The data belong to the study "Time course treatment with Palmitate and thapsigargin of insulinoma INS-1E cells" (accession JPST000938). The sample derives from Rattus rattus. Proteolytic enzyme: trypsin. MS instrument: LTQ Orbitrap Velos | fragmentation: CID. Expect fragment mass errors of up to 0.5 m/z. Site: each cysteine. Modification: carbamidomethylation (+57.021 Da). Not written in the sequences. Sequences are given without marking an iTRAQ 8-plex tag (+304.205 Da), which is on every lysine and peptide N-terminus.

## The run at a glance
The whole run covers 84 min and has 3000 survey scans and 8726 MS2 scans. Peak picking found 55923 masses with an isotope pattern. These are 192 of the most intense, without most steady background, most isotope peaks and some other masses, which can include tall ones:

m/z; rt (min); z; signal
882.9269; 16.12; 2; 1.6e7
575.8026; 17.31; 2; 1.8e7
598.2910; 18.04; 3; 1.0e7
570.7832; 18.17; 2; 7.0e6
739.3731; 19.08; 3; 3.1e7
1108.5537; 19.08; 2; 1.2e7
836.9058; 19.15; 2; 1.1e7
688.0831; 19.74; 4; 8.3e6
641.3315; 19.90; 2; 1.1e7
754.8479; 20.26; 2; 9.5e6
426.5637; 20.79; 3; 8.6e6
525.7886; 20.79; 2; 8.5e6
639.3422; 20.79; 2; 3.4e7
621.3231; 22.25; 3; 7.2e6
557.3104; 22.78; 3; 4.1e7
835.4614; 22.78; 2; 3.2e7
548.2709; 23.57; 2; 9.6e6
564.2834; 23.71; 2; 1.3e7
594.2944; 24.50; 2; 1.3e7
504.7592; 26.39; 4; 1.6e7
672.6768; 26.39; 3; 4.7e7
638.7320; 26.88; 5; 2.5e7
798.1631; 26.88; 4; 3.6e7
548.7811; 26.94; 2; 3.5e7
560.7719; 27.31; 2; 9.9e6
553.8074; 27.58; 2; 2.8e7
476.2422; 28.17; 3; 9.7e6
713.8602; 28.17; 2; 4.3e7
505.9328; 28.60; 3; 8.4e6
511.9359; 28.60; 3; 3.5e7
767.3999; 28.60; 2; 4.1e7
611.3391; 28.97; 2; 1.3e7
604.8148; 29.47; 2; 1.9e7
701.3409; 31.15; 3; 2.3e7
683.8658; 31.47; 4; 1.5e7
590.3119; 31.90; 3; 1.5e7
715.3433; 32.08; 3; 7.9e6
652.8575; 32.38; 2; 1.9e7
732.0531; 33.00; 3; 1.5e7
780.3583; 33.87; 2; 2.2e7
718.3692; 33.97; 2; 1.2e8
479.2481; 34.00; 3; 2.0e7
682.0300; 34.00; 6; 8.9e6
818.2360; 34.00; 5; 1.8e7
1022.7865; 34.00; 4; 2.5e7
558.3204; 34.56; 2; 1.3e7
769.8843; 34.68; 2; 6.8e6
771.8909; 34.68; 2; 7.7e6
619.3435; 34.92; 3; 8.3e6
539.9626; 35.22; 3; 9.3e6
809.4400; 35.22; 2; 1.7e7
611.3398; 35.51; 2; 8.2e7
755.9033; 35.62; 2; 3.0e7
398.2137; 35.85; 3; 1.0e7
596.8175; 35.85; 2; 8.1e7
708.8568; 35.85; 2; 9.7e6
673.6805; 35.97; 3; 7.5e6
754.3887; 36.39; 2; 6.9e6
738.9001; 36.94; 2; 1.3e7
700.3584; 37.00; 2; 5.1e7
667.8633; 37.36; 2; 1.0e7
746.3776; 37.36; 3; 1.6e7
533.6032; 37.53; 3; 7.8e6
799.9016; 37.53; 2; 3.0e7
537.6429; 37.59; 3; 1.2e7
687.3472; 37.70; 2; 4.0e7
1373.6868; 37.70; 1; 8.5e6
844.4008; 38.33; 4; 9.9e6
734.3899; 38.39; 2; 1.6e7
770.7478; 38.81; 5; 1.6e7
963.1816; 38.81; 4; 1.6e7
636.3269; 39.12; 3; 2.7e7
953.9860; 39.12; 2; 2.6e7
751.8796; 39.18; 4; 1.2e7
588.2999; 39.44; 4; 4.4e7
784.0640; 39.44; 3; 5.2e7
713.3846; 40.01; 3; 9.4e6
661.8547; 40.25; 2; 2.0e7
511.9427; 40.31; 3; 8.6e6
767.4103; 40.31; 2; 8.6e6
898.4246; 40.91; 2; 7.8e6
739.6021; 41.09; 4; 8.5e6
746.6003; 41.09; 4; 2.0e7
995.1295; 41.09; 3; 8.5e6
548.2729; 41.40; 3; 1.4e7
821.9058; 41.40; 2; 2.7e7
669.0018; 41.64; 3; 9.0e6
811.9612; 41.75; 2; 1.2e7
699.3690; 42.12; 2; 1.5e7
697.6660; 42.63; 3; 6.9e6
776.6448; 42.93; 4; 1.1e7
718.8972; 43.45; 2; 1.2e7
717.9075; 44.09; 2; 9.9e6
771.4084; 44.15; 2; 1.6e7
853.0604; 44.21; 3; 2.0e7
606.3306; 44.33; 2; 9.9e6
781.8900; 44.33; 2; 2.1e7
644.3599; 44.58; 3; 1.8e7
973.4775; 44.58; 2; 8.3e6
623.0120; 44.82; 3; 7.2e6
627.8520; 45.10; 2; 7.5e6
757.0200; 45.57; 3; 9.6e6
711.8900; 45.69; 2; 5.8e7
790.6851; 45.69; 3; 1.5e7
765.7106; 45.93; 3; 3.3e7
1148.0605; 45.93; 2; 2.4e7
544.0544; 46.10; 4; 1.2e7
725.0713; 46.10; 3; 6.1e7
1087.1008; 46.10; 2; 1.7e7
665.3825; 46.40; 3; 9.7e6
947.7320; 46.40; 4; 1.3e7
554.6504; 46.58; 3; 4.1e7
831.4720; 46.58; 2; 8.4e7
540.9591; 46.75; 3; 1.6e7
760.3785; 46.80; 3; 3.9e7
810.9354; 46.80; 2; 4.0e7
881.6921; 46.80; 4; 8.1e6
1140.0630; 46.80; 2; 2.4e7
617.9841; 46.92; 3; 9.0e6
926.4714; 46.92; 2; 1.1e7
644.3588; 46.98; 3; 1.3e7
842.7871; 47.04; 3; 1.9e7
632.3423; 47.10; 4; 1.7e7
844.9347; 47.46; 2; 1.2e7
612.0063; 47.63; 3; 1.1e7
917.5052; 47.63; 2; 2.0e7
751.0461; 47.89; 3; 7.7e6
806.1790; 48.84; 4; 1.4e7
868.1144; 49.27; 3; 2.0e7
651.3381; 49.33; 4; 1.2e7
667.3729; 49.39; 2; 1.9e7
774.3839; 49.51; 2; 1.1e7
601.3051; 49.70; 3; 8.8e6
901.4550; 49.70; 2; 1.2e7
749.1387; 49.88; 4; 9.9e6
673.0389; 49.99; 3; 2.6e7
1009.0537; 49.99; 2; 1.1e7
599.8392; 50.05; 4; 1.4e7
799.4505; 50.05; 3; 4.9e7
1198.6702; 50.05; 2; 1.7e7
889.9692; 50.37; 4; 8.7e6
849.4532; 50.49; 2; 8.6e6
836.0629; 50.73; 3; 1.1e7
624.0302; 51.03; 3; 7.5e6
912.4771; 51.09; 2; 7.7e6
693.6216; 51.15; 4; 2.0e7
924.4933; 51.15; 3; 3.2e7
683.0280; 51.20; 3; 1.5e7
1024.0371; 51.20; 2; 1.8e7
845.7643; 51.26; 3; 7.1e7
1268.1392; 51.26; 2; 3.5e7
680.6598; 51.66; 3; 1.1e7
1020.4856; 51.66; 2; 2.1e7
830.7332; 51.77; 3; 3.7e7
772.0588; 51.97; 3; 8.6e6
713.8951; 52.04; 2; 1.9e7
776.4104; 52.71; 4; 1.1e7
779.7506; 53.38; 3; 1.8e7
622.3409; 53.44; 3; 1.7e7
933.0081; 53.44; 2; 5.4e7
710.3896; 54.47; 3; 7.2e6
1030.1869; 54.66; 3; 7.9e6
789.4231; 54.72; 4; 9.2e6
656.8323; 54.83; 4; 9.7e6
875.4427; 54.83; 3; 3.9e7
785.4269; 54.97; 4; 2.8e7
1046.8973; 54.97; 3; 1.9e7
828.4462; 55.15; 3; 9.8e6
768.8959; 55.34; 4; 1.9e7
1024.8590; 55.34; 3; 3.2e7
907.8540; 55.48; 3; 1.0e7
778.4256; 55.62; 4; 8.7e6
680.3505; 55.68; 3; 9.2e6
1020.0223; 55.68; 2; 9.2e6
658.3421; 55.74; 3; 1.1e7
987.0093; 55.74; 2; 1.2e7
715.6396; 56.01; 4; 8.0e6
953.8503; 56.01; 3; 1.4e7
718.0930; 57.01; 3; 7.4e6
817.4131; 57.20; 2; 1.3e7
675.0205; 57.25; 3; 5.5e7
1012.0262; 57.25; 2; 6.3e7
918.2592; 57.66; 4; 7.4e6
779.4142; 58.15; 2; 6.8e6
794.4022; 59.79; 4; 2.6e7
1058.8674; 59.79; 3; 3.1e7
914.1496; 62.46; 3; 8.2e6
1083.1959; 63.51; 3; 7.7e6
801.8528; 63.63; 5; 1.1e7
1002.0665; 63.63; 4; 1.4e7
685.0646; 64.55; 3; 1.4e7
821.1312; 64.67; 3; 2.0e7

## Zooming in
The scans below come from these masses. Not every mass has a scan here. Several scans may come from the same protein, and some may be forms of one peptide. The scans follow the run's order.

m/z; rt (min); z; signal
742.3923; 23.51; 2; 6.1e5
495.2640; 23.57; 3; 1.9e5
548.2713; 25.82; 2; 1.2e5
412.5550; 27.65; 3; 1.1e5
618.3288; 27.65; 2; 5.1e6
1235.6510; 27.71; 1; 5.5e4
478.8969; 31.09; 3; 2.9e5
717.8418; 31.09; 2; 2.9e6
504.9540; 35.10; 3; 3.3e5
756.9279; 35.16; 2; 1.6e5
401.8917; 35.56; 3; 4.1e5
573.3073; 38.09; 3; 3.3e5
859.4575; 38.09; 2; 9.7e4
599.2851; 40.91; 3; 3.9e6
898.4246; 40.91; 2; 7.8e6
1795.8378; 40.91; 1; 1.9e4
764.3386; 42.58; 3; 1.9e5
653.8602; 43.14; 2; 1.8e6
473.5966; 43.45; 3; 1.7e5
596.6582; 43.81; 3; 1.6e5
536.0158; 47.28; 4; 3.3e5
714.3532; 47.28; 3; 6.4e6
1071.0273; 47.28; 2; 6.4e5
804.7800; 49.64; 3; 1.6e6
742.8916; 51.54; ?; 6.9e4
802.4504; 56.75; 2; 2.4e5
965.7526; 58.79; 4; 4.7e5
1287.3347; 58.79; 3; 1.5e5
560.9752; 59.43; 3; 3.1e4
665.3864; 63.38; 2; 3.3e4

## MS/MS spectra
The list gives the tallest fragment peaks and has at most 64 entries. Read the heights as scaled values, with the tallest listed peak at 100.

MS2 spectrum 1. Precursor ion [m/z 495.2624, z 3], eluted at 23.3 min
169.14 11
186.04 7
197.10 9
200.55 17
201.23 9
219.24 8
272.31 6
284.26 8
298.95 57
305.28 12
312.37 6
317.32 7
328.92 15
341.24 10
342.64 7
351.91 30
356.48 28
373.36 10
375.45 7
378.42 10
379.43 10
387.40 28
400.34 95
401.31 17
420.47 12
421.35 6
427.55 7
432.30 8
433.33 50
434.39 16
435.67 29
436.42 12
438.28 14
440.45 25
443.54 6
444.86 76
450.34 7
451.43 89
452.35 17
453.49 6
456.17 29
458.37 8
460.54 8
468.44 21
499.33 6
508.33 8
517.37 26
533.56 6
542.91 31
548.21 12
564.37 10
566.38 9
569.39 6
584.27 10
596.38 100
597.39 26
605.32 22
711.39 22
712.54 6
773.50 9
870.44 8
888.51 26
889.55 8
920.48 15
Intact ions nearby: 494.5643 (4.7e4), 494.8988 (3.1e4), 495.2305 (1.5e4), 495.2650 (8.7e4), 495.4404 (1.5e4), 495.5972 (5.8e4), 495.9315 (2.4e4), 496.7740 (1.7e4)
Leading candidate: QDGPADPVPQR, probability 99%
Peak labels:
400.34,y3
499.33,y4
596.38,y5
298.95,y5(2+)
711.39,y6
356.48,y6(2+)
440.45,y8(2+)
433.33,b1
548.21,b2
605.32,b3
351.91,b4(2+)
773.50,b5
387.40,b5(2+)
888.51,b6
444.86,b6(2+)
542.91,b8(2+)
378.42,b5-18(2+)
870.44,b6-18
401.31,y3 iso1
434.39,b1 iso1
597.39,y5 iso1
712.54,y6 iso1
889.55,b6 iso1

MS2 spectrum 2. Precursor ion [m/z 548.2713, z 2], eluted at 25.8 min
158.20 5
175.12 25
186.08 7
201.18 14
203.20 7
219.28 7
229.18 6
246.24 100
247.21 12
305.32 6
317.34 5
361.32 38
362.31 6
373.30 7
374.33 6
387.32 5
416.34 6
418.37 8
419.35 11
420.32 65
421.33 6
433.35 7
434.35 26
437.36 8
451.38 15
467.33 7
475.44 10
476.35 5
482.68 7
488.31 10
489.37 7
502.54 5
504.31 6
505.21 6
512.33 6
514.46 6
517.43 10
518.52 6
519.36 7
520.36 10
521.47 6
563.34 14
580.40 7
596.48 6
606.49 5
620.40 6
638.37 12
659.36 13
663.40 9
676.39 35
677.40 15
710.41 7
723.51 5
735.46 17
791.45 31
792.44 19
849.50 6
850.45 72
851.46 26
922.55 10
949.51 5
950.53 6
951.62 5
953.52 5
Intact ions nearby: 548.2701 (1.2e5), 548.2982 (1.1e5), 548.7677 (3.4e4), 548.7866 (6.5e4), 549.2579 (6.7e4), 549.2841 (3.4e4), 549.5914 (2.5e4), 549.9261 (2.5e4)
Leading candidate: DGNSGDAR, probability 99%
Peak labels:
175.12,y1
246.24,y2
361.32,y3
418.37,y4
676.39,y7
420.32,b1
735.46,b5
850.45,b6
158.20,y1-17
229.18,y2-17
488.31,y5-17
659.36,y7-17
563.34,a3
362.31,y3 iso1
421.33,b1 iso1
677.40,y7 iso1
851.46,b6 iso1

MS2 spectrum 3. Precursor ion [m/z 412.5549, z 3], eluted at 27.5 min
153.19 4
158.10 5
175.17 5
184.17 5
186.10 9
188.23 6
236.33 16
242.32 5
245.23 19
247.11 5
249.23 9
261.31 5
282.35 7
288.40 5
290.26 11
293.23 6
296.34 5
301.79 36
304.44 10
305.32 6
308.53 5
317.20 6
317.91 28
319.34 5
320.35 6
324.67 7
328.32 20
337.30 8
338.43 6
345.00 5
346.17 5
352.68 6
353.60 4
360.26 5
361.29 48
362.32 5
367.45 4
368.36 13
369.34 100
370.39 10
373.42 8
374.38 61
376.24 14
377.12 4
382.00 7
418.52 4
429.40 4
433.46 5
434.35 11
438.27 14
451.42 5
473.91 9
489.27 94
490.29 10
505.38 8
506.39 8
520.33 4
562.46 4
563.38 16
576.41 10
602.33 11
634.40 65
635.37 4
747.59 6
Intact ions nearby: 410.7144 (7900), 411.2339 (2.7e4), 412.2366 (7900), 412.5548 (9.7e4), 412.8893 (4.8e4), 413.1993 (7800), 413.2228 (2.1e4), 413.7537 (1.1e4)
Leading candidate: EEALQADR, probability 99%
Peak labels:
175.17,y1
290.26,y2
361.29,y3
489.27,y4
245.23,y4(2+)
602.33,y5
301.79,y5(2+)
337.30,y6(2+)
434.35,b1
563.38,b2
634.40,b3
317.91,b3(2+)
747.59,b4
374.38,b4(2+)
438.27,b5(2+)
473.91,b6(2+)
236.33,y4-18(2+)
328.32,y6-18(2+)
362.32,y3 iso1
490.29,y4 iso1
635.37,b3 iso1

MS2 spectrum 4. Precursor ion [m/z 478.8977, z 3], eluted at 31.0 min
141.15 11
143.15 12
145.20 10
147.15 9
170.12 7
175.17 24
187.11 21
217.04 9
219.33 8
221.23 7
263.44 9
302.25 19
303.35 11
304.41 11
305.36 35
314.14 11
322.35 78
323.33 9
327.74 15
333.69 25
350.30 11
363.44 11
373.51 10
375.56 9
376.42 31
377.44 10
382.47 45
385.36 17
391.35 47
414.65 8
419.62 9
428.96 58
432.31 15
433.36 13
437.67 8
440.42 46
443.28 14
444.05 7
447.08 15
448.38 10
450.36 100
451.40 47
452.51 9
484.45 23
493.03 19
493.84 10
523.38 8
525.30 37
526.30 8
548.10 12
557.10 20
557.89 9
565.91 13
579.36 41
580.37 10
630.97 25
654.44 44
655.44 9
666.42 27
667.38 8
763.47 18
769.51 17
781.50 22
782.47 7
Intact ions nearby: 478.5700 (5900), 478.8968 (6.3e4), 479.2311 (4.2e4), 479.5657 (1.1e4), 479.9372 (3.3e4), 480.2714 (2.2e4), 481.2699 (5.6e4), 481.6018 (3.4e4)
Leading candidate: YGEDSEQFR, probability 99%
Peak labels:
175.17,y1
322.35,y2
450.36,y3
579.36,y4
666.42,y5
333.69,y5(2+)
781.50,y6
391.35,y6(2+)
525.30,b2
654.44,b3
769.51,b4
385.36,b4(2+)
428.96,b5(2+)
630.97,b8(2+)
432.31,y3-18
376.42,b4-18(2+)
440.42,a1
484.45,y8(2+) or b6-18(2+)
526.30,b2 iso1
580.37,y4 iso1
655.44,b3 iso1
667.38,y5 iso1
782.47,y6 iso1

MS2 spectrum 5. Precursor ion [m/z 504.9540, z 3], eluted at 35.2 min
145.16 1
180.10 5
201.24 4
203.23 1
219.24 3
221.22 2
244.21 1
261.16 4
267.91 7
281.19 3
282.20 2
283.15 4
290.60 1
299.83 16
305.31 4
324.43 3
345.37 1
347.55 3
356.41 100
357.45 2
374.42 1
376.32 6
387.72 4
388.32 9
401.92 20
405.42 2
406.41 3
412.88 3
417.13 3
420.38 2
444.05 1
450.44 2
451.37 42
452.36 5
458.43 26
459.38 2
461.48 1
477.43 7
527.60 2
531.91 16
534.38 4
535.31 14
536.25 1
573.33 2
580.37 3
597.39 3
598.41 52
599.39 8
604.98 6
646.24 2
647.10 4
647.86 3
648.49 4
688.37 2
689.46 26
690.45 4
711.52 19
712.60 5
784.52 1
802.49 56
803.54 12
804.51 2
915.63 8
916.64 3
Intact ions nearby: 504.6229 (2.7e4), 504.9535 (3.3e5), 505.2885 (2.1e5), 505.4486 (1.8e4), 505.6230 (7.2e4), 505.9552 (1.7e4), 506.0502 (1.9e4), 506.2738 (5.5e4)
Leading candidate: DDPGIIM[Oxidation]K, probability 99%
Peak labels:
451.37,y1
598.41,y2
299.83,y2(2+)
711.52,y3
356.41,y3(2+)
412.88,y4(2+)
535.31,b2
689.46,b4
802.49,b5
401.92,b5(2+)
915.63,b6
458.43,b6(2+)
531.91,b7(2+)
580.37,y2-18
452.36,y1 iso1
536.25,b2 iso1
599.39,y2 iso1
690.45,b4 iso1
712.60,y3 iso1
803.54,b5 iso1
916.64,b6 iso1

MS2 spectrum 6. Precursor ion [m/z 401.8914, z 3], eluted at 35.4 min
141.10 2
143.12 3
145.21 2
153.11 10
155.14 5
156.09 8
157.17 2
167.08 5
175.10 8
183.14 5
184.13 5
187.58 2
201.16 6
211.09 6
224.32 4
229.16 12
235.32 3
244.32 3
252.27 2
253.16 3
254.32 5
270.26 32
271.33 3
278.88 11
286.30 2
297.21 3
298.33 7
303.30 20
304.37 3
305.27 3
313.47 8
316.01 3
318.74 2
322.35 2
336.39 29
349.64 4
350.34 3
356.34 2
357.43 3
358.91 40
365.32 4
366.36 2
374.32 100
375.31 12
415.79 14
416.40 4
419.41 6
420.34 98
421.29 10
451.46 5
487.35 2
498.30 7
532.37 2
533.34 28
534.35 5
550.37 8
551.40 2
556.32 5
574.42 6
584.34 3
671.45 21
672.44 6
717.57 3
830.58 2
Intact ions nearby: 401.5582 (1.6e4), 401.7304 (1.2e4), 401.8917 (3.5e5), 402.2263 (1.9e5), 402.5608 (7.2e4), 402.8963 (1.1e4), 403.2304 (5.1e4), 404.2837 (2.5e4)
Leading candidate: DID[Dehydrated]SLAQR, probability 65%; alternatively DIDS[Dehydrated]LAQR, probability 20%
Positional isomers that this scan does not fully resolve.
Peak labels for the leading candidate:
303.30,y2
374.32,y3
487.35,y4
244.32,y4(2+)
574.42,y5
671.45,y6
336.39,y6(2+)
420.34,b1
533.34,b2
717.57,b4
830.58,b5
415.79,b5(2+)
278.88,y5-18(2+)
375.31,y3 iso1
421.29,b1 iso1
534.35,b2 iso1
672.44,y6 iso1

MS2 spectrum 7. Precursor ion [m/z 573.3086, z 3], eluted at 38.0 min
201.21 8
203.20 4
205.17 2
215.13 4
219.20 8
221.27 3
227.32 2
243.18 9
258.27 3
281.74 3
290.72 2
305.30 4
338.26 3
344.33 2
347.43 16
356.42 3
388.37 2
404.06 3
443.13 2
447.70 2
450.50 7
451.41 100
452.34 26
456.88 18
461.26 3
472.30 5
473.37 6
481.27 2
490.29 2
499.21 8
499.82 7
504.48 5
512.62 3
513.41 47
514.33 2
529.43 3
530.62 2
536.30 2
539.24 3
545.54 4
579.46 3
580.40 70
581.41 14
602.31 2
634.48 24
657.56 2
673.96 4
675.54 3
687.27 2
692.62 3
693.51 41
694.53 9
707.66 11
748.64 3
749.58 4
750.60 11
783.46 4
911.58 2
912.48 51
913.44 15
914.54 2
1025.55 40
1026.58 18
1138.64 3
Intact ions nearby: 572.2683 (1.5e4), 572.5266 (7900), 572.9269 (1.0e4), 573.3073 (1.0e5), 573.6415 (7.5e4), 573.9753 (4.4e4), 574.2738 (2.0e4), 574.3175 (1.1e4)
Leading candidate: M[Oxidation]SDEEILEK, probability 99%
Peak labels:
451.41,y1
580.40,y2
290.72,y2(2+)
693.51,y3
347.43,y3(2+)
404.06,y4(2+)
783.46,b4
912.48,b5
456.88,b5(2+)
1025.55,b6
513.41,b6(2+)
1138.64,b7
675.54,y3-18
581.41,y2 iso1
694.53,y3 iso1
913.44,b5 iso1
1026.58,b6 iso1

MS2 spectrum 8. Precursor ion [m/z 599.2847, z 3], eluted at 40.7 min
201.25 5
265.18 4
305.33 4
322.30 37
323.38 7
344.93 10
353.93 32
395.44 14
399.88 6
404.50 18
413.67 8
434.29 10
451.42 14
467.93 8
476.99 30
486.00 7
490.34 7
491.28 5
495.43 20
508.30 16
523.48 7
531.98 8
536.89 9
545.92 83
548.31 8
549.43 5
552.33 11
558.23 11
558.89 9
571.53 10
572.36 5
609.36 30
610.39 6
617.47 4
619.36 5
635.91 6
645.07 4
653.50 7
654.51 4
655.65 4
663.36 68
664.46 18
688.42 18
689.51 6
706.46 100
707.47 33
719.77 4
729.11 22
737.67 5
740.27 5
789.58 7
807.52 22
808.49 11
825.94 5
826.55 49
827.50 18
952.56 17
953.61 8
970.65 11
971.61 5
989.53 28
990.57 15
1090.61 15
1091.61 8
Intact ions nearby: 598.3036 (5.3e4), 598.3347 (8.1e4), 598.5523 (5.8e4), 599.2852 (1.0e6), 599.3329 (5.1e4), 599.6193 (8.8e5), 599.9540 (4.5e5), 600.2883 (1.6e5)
Leading candidate: ENDYYTPTGEFR, probability 99%
Peak labels:
322.30,y2
451.42,y3
508.30,y4
609.36,y5
706.46,y6
353.93,y6(2+)
807.52,y7
404.50,y7(2+)
970.65,y8
486.00,y8(2+)
548.31,b2
663.36,b3
826.55,b4
989.53,b5
495.43,b5(2+)
1090.61,b6
545.92,b6(2+)
645.07,b8(2+)
490.34,y4-18
688.42,y6-18
344.93,y6-18(2+)
789.58,y7-18
395.44,y7-18(2+)
952.56,y8-18
476.99,y8-18(2+)
536.89,b6-18(2+)
635.91,b8-18(2+)
729.11,b10-18(2+)
434.29,b1 or y3-17
610.39,y5 iso1
664.46,b3 iso1
689.51,y6-18 iso1
707.47,y6 iso1
827.50,b4 iso1
953.61,y8-18 iso1
990.57,b5 iso1
1091.61,b6 iso1

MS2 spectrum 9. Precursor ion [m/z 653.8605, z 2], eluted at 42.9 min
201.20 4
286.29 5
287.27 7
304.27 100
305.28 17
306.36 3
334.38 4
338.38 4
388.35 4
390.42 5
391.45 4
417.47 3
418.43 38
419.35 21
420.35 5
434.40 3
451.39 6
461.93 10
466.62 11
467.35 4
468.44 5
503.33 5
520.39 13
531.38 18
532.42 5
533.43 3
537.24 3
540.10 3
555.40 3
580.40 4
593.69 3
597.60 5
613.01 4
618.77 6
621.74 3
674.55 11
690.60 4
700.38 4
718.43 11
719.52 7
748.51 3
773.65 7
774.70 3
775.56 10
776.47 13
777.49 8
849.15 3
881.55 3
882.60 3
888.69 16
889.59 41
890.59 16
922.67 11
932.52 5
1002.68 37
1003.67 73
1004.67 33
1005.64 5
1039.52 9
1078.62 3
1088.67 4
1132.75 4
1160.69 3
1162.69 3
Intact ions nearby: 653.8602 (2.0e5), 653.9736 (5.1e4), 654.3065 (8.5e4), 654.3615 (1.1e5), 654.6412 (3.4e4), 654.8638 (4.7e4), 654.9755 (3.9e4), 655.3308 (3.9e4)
Leading candidate: none found

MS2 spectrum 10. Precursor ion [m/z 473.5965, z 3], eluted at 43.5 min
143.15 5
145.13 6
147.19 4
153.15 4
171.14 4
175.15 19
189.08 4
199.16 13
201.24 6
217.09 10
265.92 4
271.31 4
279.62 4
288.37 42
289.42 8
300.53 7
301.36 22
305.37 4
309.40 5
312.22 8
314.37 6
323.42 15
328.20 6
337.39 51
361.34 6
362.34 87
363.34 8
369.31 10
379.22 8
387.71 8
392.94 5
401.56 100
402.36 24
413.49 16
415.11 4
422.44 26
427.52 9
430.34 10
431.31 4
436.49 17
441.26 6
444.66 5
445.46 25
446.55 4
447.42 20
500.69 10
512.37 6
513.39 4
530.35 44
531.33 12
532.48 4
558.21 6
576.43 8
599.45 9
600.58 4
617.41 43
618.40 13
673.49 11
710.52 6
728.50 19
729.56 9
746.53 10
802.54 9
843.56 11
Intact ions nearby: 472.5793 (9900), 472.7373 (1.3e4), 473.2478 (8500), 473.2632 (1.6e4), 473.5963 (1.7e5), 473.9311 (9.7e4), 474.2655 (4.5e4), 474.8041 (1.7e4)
Leading candidate: GLTD[Dehydrated]ESEILR, probability 45%; alternatively GLT[Dehydrated]DESEILR, probability 40%
Positional isomers that this scan does not fully resolve.
Peak labels for the leading candidate:
175.15,y1
288.37,y2
401.56,y3
530.35,y4
617.41,y5
309.40,y5(2+)
746.53,y6
843.56,y7
422.44,y7(2+)
362.34,b1
576.43,b3
673.49,b4
337.39,b4(2+)
802.54,b5
445.46,b6(2+)
271.31,y2-17
512.37,y4-18
413.49,y7-18(2+)
436.49,b6-18(2+)
447.42,a2
363.34,b1 iso1
402.36,y3 iso1
531.33,y4 iso1
618.40,y5 iso1

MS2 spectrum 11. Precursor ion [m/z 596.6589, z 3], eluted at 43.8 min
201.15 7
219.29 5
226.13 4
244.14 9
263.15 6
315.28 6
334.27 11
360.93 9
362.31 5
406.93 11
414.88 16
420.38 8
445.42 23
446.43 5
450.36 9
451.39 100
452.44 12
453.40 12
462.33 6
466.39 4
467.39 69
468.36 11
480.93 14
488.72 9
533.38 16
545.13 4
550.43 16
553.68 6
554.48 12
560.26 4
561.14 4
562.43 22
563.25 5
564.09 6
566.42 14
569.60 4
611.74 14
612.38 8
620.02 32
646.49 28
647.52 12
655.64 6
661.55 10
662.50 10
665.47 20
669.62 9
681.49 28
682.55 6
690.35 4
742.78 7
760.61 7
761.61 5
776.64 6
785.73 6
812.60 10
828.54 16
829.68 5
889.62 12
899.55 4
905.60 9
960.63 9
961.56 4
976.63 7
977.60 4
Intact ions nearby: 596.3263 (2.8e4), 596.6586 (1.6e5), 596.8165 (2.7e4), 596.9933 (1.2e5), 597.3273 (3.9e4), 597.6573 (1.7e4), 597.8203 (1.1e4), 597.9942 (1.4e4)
Leading candidate: DLINEAM[Dioxidation]DVK, probability 90%
Peak labels:
451.39,y1
550.43,y2
665.47,y3
828.54,y4
414.88,y4(2+)
899.55,y5
450.36,y5(2+)
420.38,b1
533.38,b2
646.49,b3
760.61,b4
889.62,b5
445.42,b5(2+)
960.63,b6
480.93,b6(2+)
562.43,b7(2+)
620.02,b8(2+)
669.62,b9(2+)
452.44,y1 iso1
647.52,b3 iso1
829.68,y4 iso1
961.56,b6 iso1

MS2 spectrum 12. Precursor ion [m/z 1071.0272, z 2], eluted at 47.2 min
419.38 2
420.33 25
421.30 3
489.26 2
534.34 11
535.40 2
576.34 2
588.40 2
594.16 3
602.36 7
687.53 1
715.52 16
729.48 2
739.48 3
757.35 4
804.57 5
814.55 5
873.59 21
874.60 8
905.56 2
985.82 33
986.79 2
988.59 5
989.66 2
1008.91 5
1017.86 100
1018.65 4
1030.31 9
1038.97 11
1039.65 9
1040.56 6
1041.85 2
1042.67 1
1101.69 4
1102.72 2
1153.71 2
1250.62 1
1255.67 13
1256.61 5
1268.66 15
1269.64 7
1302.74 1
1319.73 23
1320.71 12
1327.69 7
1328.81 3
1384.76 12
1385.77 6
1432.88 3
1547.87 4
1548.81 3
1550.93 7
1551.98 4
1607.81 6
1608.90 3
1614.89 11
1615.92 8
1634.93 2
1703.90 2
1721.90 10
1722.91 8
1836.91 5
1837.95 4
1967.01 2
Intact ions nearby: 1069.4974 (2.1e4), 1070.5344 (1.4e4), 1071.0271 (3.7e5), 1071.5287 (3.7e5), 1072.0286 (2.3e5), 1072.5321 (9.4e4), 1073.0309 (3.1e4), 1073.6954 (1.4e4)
Leading candidate: DSSYGPEIDSHDFVLR, probability 99%
Peak labels:
534.34,y4
873.59,y7
988.59,y8
1101.69,y9
1384.76,y12
1547.87,y13
1721.90,y15
420.33,b1
757.35,b4
814.55,b5
1040.56,b7
1153.71,b8
1268.66,b9
1607.81,b12
804.57,b12(2+)
1967.01,b15
1703.90,y15-18
576.34,b3-18
739.48,b4-18
1250.62,b9-18
1836.91,b14-17
729.48,a4
421.30,b1 iso1
535.40,y4 iso1
874.60,y7 iso1
989.66,y8 iso1
1102.72,y9 iso1
1269.64,b9 iso1
1385.77,y12 iso1
1548.81,y13 iso1
1608.90,b12 iso1
1722.91,y15 iso1
1837.95,b14-17 iso1

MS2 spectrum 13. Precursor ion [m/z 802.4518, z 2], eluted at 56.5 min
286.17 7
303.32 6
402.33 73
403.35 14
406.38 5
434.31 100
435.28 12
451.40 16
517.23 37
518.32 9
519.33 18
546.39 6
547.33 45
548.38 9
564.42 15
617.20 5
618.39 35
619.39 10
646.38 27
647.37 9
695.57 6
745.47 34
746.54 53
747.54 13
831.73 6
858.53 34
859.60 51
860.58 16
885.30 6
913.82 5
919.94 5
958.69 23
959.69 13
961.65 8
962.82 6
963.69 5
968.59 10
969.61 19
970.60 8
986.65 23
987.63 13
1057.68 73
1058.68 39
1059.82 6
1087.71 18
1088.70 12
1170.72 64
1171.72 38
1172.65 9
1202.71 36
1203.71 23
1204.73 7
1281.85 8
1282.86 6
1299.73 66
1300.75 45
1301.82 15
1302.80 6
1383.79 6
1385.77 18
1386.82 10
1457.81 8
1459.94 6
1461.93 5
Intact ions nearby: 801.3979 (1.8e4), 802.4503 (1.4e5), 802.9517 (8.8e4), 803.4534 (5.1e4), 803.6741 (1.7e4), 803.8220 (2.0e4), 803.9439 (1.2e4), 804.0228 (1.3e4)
Leading candidate: EIAQLVEDVQR, probability 99%
Peak labels:
303.32,y2
402.33,y3
517.23,y4
646.38,y5
745.47,y6
858.53,y7
986.65,y8
1057.68,y9
1170.72,y10
434.31,b1
547.33,b2
618.39,b3
746.54,b4
859.60,b5
958.69,b6
1087.71,b7
1202.71,b8
1301.82,b9
286.17,y2-17
968.59,y8-18
969.61,y8-17
406.38,a1
519.33,a2
831.73,a5
403.35,y3 iso1
435.28,b1 iso1
518.32,y4 iso1
548.38,b2 iso1
619.39,b3 iso1
647.37,y5 iso1
747.54,b4 iso1
860.58,b5 iso1
959.69,b6 iso1
970.60,y8-17 iso1
987.63,y8 iso1
1058.68,y9 iso1
1088.70,b7 iso1
1171.72,y10 iso1
1203.71,b8 iso1
1302.80,b9 iso1

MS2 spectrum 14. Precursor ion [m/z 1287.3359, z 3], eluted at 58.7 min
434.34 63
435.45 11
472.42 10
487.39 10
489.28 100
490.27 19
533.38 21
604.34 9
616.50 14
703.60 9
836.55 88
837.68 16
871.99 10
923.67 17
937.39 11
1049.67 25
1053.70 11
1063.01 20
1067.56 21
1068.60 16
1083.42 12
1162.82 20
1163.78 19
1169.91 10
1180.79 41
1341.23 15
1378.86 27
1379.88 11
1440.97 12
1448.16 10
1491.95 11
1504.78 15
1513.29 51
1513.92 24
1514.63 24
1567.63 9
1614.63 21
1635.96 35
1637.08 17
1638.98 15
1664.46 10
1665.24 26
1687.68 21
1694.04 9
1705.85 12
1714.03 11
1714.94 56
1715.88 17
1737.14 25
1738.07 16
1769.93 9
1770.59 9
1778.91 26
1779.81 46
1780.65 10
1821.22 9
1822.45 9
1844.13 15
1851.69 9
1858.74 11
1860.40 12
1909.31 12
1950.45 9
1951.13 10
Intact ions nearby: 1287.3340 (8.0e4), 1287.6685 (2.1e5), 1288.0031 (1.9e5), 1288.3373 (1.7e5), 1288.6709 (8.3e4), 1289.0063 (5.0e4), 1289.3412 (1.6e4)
Leading candidate: EVTSDSGSIVVSGLTPGVEYTYTIQVLRDGQER, probability 90%
Peak labels:
489.28,y4
604.34,y5
1063.01,y18(2+)
1169.91,y20(2+)
1440.97,y26(2+)
1664.46,y31(2+)
1714.03,y32(2+)
434.34,b1
533.38,b2
836.55,b5
923.67,b6
1067.56,b8
1180.79,b9
1378.86,b11
1635.96,b14
1737.14,b15
1714.94,b30(2+)
1778.91,b31(2+)
1053.70,y18-18(2+)
616.50,b3-18
1049.67,b8-18
435.45,b1 iso1
490.27,y4 iso1
837.68,b5 iso1
1068.60,b8 iso1
1379.88,b11 iso1
1637.08,b14 iso1
1738.07,b15 iso1

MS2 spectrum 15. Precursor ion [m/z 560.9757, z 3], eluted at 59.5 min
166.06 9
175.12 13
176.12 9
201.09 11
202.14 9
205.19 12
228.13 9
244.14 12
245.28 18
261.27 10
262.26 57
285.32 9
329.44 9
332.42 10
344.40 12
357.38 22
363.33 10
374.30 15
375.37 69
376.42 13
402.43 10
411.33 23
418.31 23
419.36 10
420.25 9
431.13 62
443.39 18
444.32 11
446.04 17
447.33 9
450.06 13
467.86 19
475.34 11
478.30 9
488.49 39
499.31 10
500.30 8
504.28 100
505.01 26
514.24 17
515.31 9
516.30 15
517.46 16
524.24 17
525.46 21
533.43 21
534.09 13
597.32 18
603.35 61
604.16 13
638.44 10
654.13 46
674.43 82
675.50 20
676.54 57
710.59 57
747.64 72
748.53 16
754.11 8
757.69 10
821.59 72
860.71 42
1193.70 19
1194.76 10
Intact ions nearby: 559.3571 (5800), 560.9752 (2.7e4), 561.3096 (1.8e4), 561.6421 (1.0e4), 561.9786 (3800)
Leading candidate: LEEALM[Oxidation]ADILSR, probability 99%
Peak labels:
175.12,y1
262.26,y2
375.37,y3
488.49,y4
603.35,y5
674.43,y6
821.59,y7
411.33,y7(2+)
467.86,y8(2+)
418.31,b1
676.54,b3
747.64,b4
860.71,b5
431.13,b5(2+)
504.28,b6(2+)
1193.70,b8
597.32,b8(2+)
654.13,b9(2+)
710.59,b10(2+)
754.11,b11(2+)
357.38,y3-18
376.42,y3 iso1
604.16,y5 iso1
675.50,y6 iso1
748.53,b4 iso1
1194.76,b8 iso1

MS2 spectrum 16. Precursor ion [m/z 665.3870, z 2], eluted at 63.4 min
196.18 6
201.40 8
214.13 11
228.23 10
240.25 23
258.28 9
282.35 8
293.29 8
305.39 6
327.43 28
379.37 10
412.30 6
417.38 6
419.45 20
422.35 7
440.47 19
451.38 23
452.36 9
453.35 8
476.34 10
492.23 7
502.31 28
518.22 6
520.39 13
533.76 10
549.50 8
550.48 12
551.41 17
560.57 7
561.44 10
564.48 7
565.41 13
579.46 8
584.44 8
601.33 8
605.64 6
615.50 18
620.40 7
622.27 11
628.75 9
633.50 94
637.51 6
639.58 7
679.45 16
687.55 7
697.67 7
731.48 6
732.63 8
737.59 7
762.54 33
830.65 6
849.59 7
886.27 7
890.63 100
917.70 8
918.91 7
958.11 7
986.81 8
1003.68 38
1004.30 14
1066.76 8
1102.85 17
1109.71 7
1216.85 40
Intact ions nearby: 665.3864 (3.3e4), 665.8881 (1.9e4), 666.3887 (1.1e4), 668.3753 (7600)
Leading candidate: GGMESLK, probability 35%
Peak labels:
451.38,y1
564.48,y2
419.45,b2
550.48,b3
679.45,b4
633.50,y3-18
452.36,y1 iso1

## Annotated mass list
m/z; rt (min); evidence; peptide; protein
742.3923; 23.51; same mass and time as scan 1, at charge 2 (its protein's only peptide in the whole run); QDGPADPVPQR; Ddx54 (rests on one peptide)
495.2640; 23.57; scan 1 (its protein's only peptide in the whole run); QDGPADPVPQR; Ddx54 (rests on one peptide)
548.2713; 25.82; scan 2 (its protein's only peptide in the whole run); DGNSGDAR; Irgq (rests on one peptide)
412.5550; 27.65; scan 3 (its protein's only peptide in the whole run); EEALQADR; Ubr4 (rests on one peptide)
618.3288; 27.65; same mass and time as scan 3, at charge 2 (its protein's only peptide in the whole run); EEALQADR; Ubr4 (rests on one peptide)
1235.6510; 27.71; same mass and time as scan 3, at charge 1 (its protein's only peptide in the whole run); EEALQADR; Ubr4 (rests on one peptide)
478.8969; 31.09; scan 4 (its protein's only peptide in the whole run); YGEDSEQFR; Atp6ap2 (rests on one peptide)
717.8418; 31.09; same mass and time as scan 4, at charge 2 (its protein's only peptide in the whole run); YGEDSEQFR; Atp6ap2 (rests on one peptide)
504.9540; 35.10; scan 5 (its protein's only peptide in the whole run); DDPGIIM[Oxidation]K; Fgfr1op2 (rests on one peptide)
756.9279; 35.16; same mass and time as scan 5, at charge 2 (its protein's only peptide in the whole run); DDPGIIM[Oxidation]K; Fgfr1op2 (rests on one peptide)
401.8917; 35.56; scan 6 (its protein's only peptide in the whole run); DID[Dehydrated]SLAQR (site uncertain); Lman1 (rests on one peptide)
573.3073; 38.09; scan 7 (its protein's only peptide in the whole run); M[Oxidation]SDEEILEK; Pak1 (rests on one peptide)
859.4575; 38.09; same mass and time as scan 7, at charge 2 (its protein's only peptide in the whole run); M[Oxidation]SDEEILEK; Pak1 (rests on one peptide)
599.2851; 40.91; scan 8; ENDYYTPTGEFR; Stt3a
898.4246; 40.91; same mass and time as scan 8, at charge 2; ENDYYTPTGEFR; Stt3a
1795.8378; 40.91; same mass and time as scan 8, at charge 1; ENDYYTPTGEFR; Stt3a
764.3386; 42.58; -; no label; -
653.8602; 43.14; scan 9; no label; -
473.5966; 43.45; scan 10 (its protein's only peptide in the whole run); GLTD[Dehydrated]ESEILR (site uncertain); Hid1 (rests on one peptide)
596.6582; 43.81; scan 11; DLINEAM[Dioxidation]DVK; Stk4
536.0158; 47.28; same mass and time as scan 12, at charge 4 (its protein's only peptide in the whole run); DSSYGPEIDSHDFVLR; St3gal1 (rests on one peptide)
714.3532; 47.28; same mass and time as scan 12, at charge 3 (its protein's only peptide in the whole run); DSSYGPEIDSHDFVLR; St3gal1 (rests on one peptide)
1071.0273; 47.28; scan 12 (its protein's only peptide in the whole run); DSSYGPEIDSHDFVLR; St3gal1 (rests on one peptide)
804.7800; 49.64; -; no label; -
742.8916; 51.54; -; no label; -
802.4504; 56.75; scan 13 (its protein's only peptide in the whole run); EIAQLVEDVQR; Cux1 (rests on one peptide)
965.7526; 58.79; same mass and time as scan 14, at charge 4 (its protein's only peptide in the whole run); EVTSDSGSIVVSGLTPGVEYTYTIQVLRDGQER; Fn1 (rests on one peptide)
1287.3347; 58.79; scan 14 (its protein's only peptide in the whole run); EVTSDSGSIVVSGLTPGVEYTYTIQVLRDGQER; Fn1 (rests on one peptide)
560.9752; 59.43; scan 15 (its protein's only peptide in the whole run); LEEALM[Oxidation]ADILSR; RCG46680, isoform CRA_b (A6IY09) (rests on one peptide)
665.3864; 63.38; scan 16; GGMESLK (only a guess); -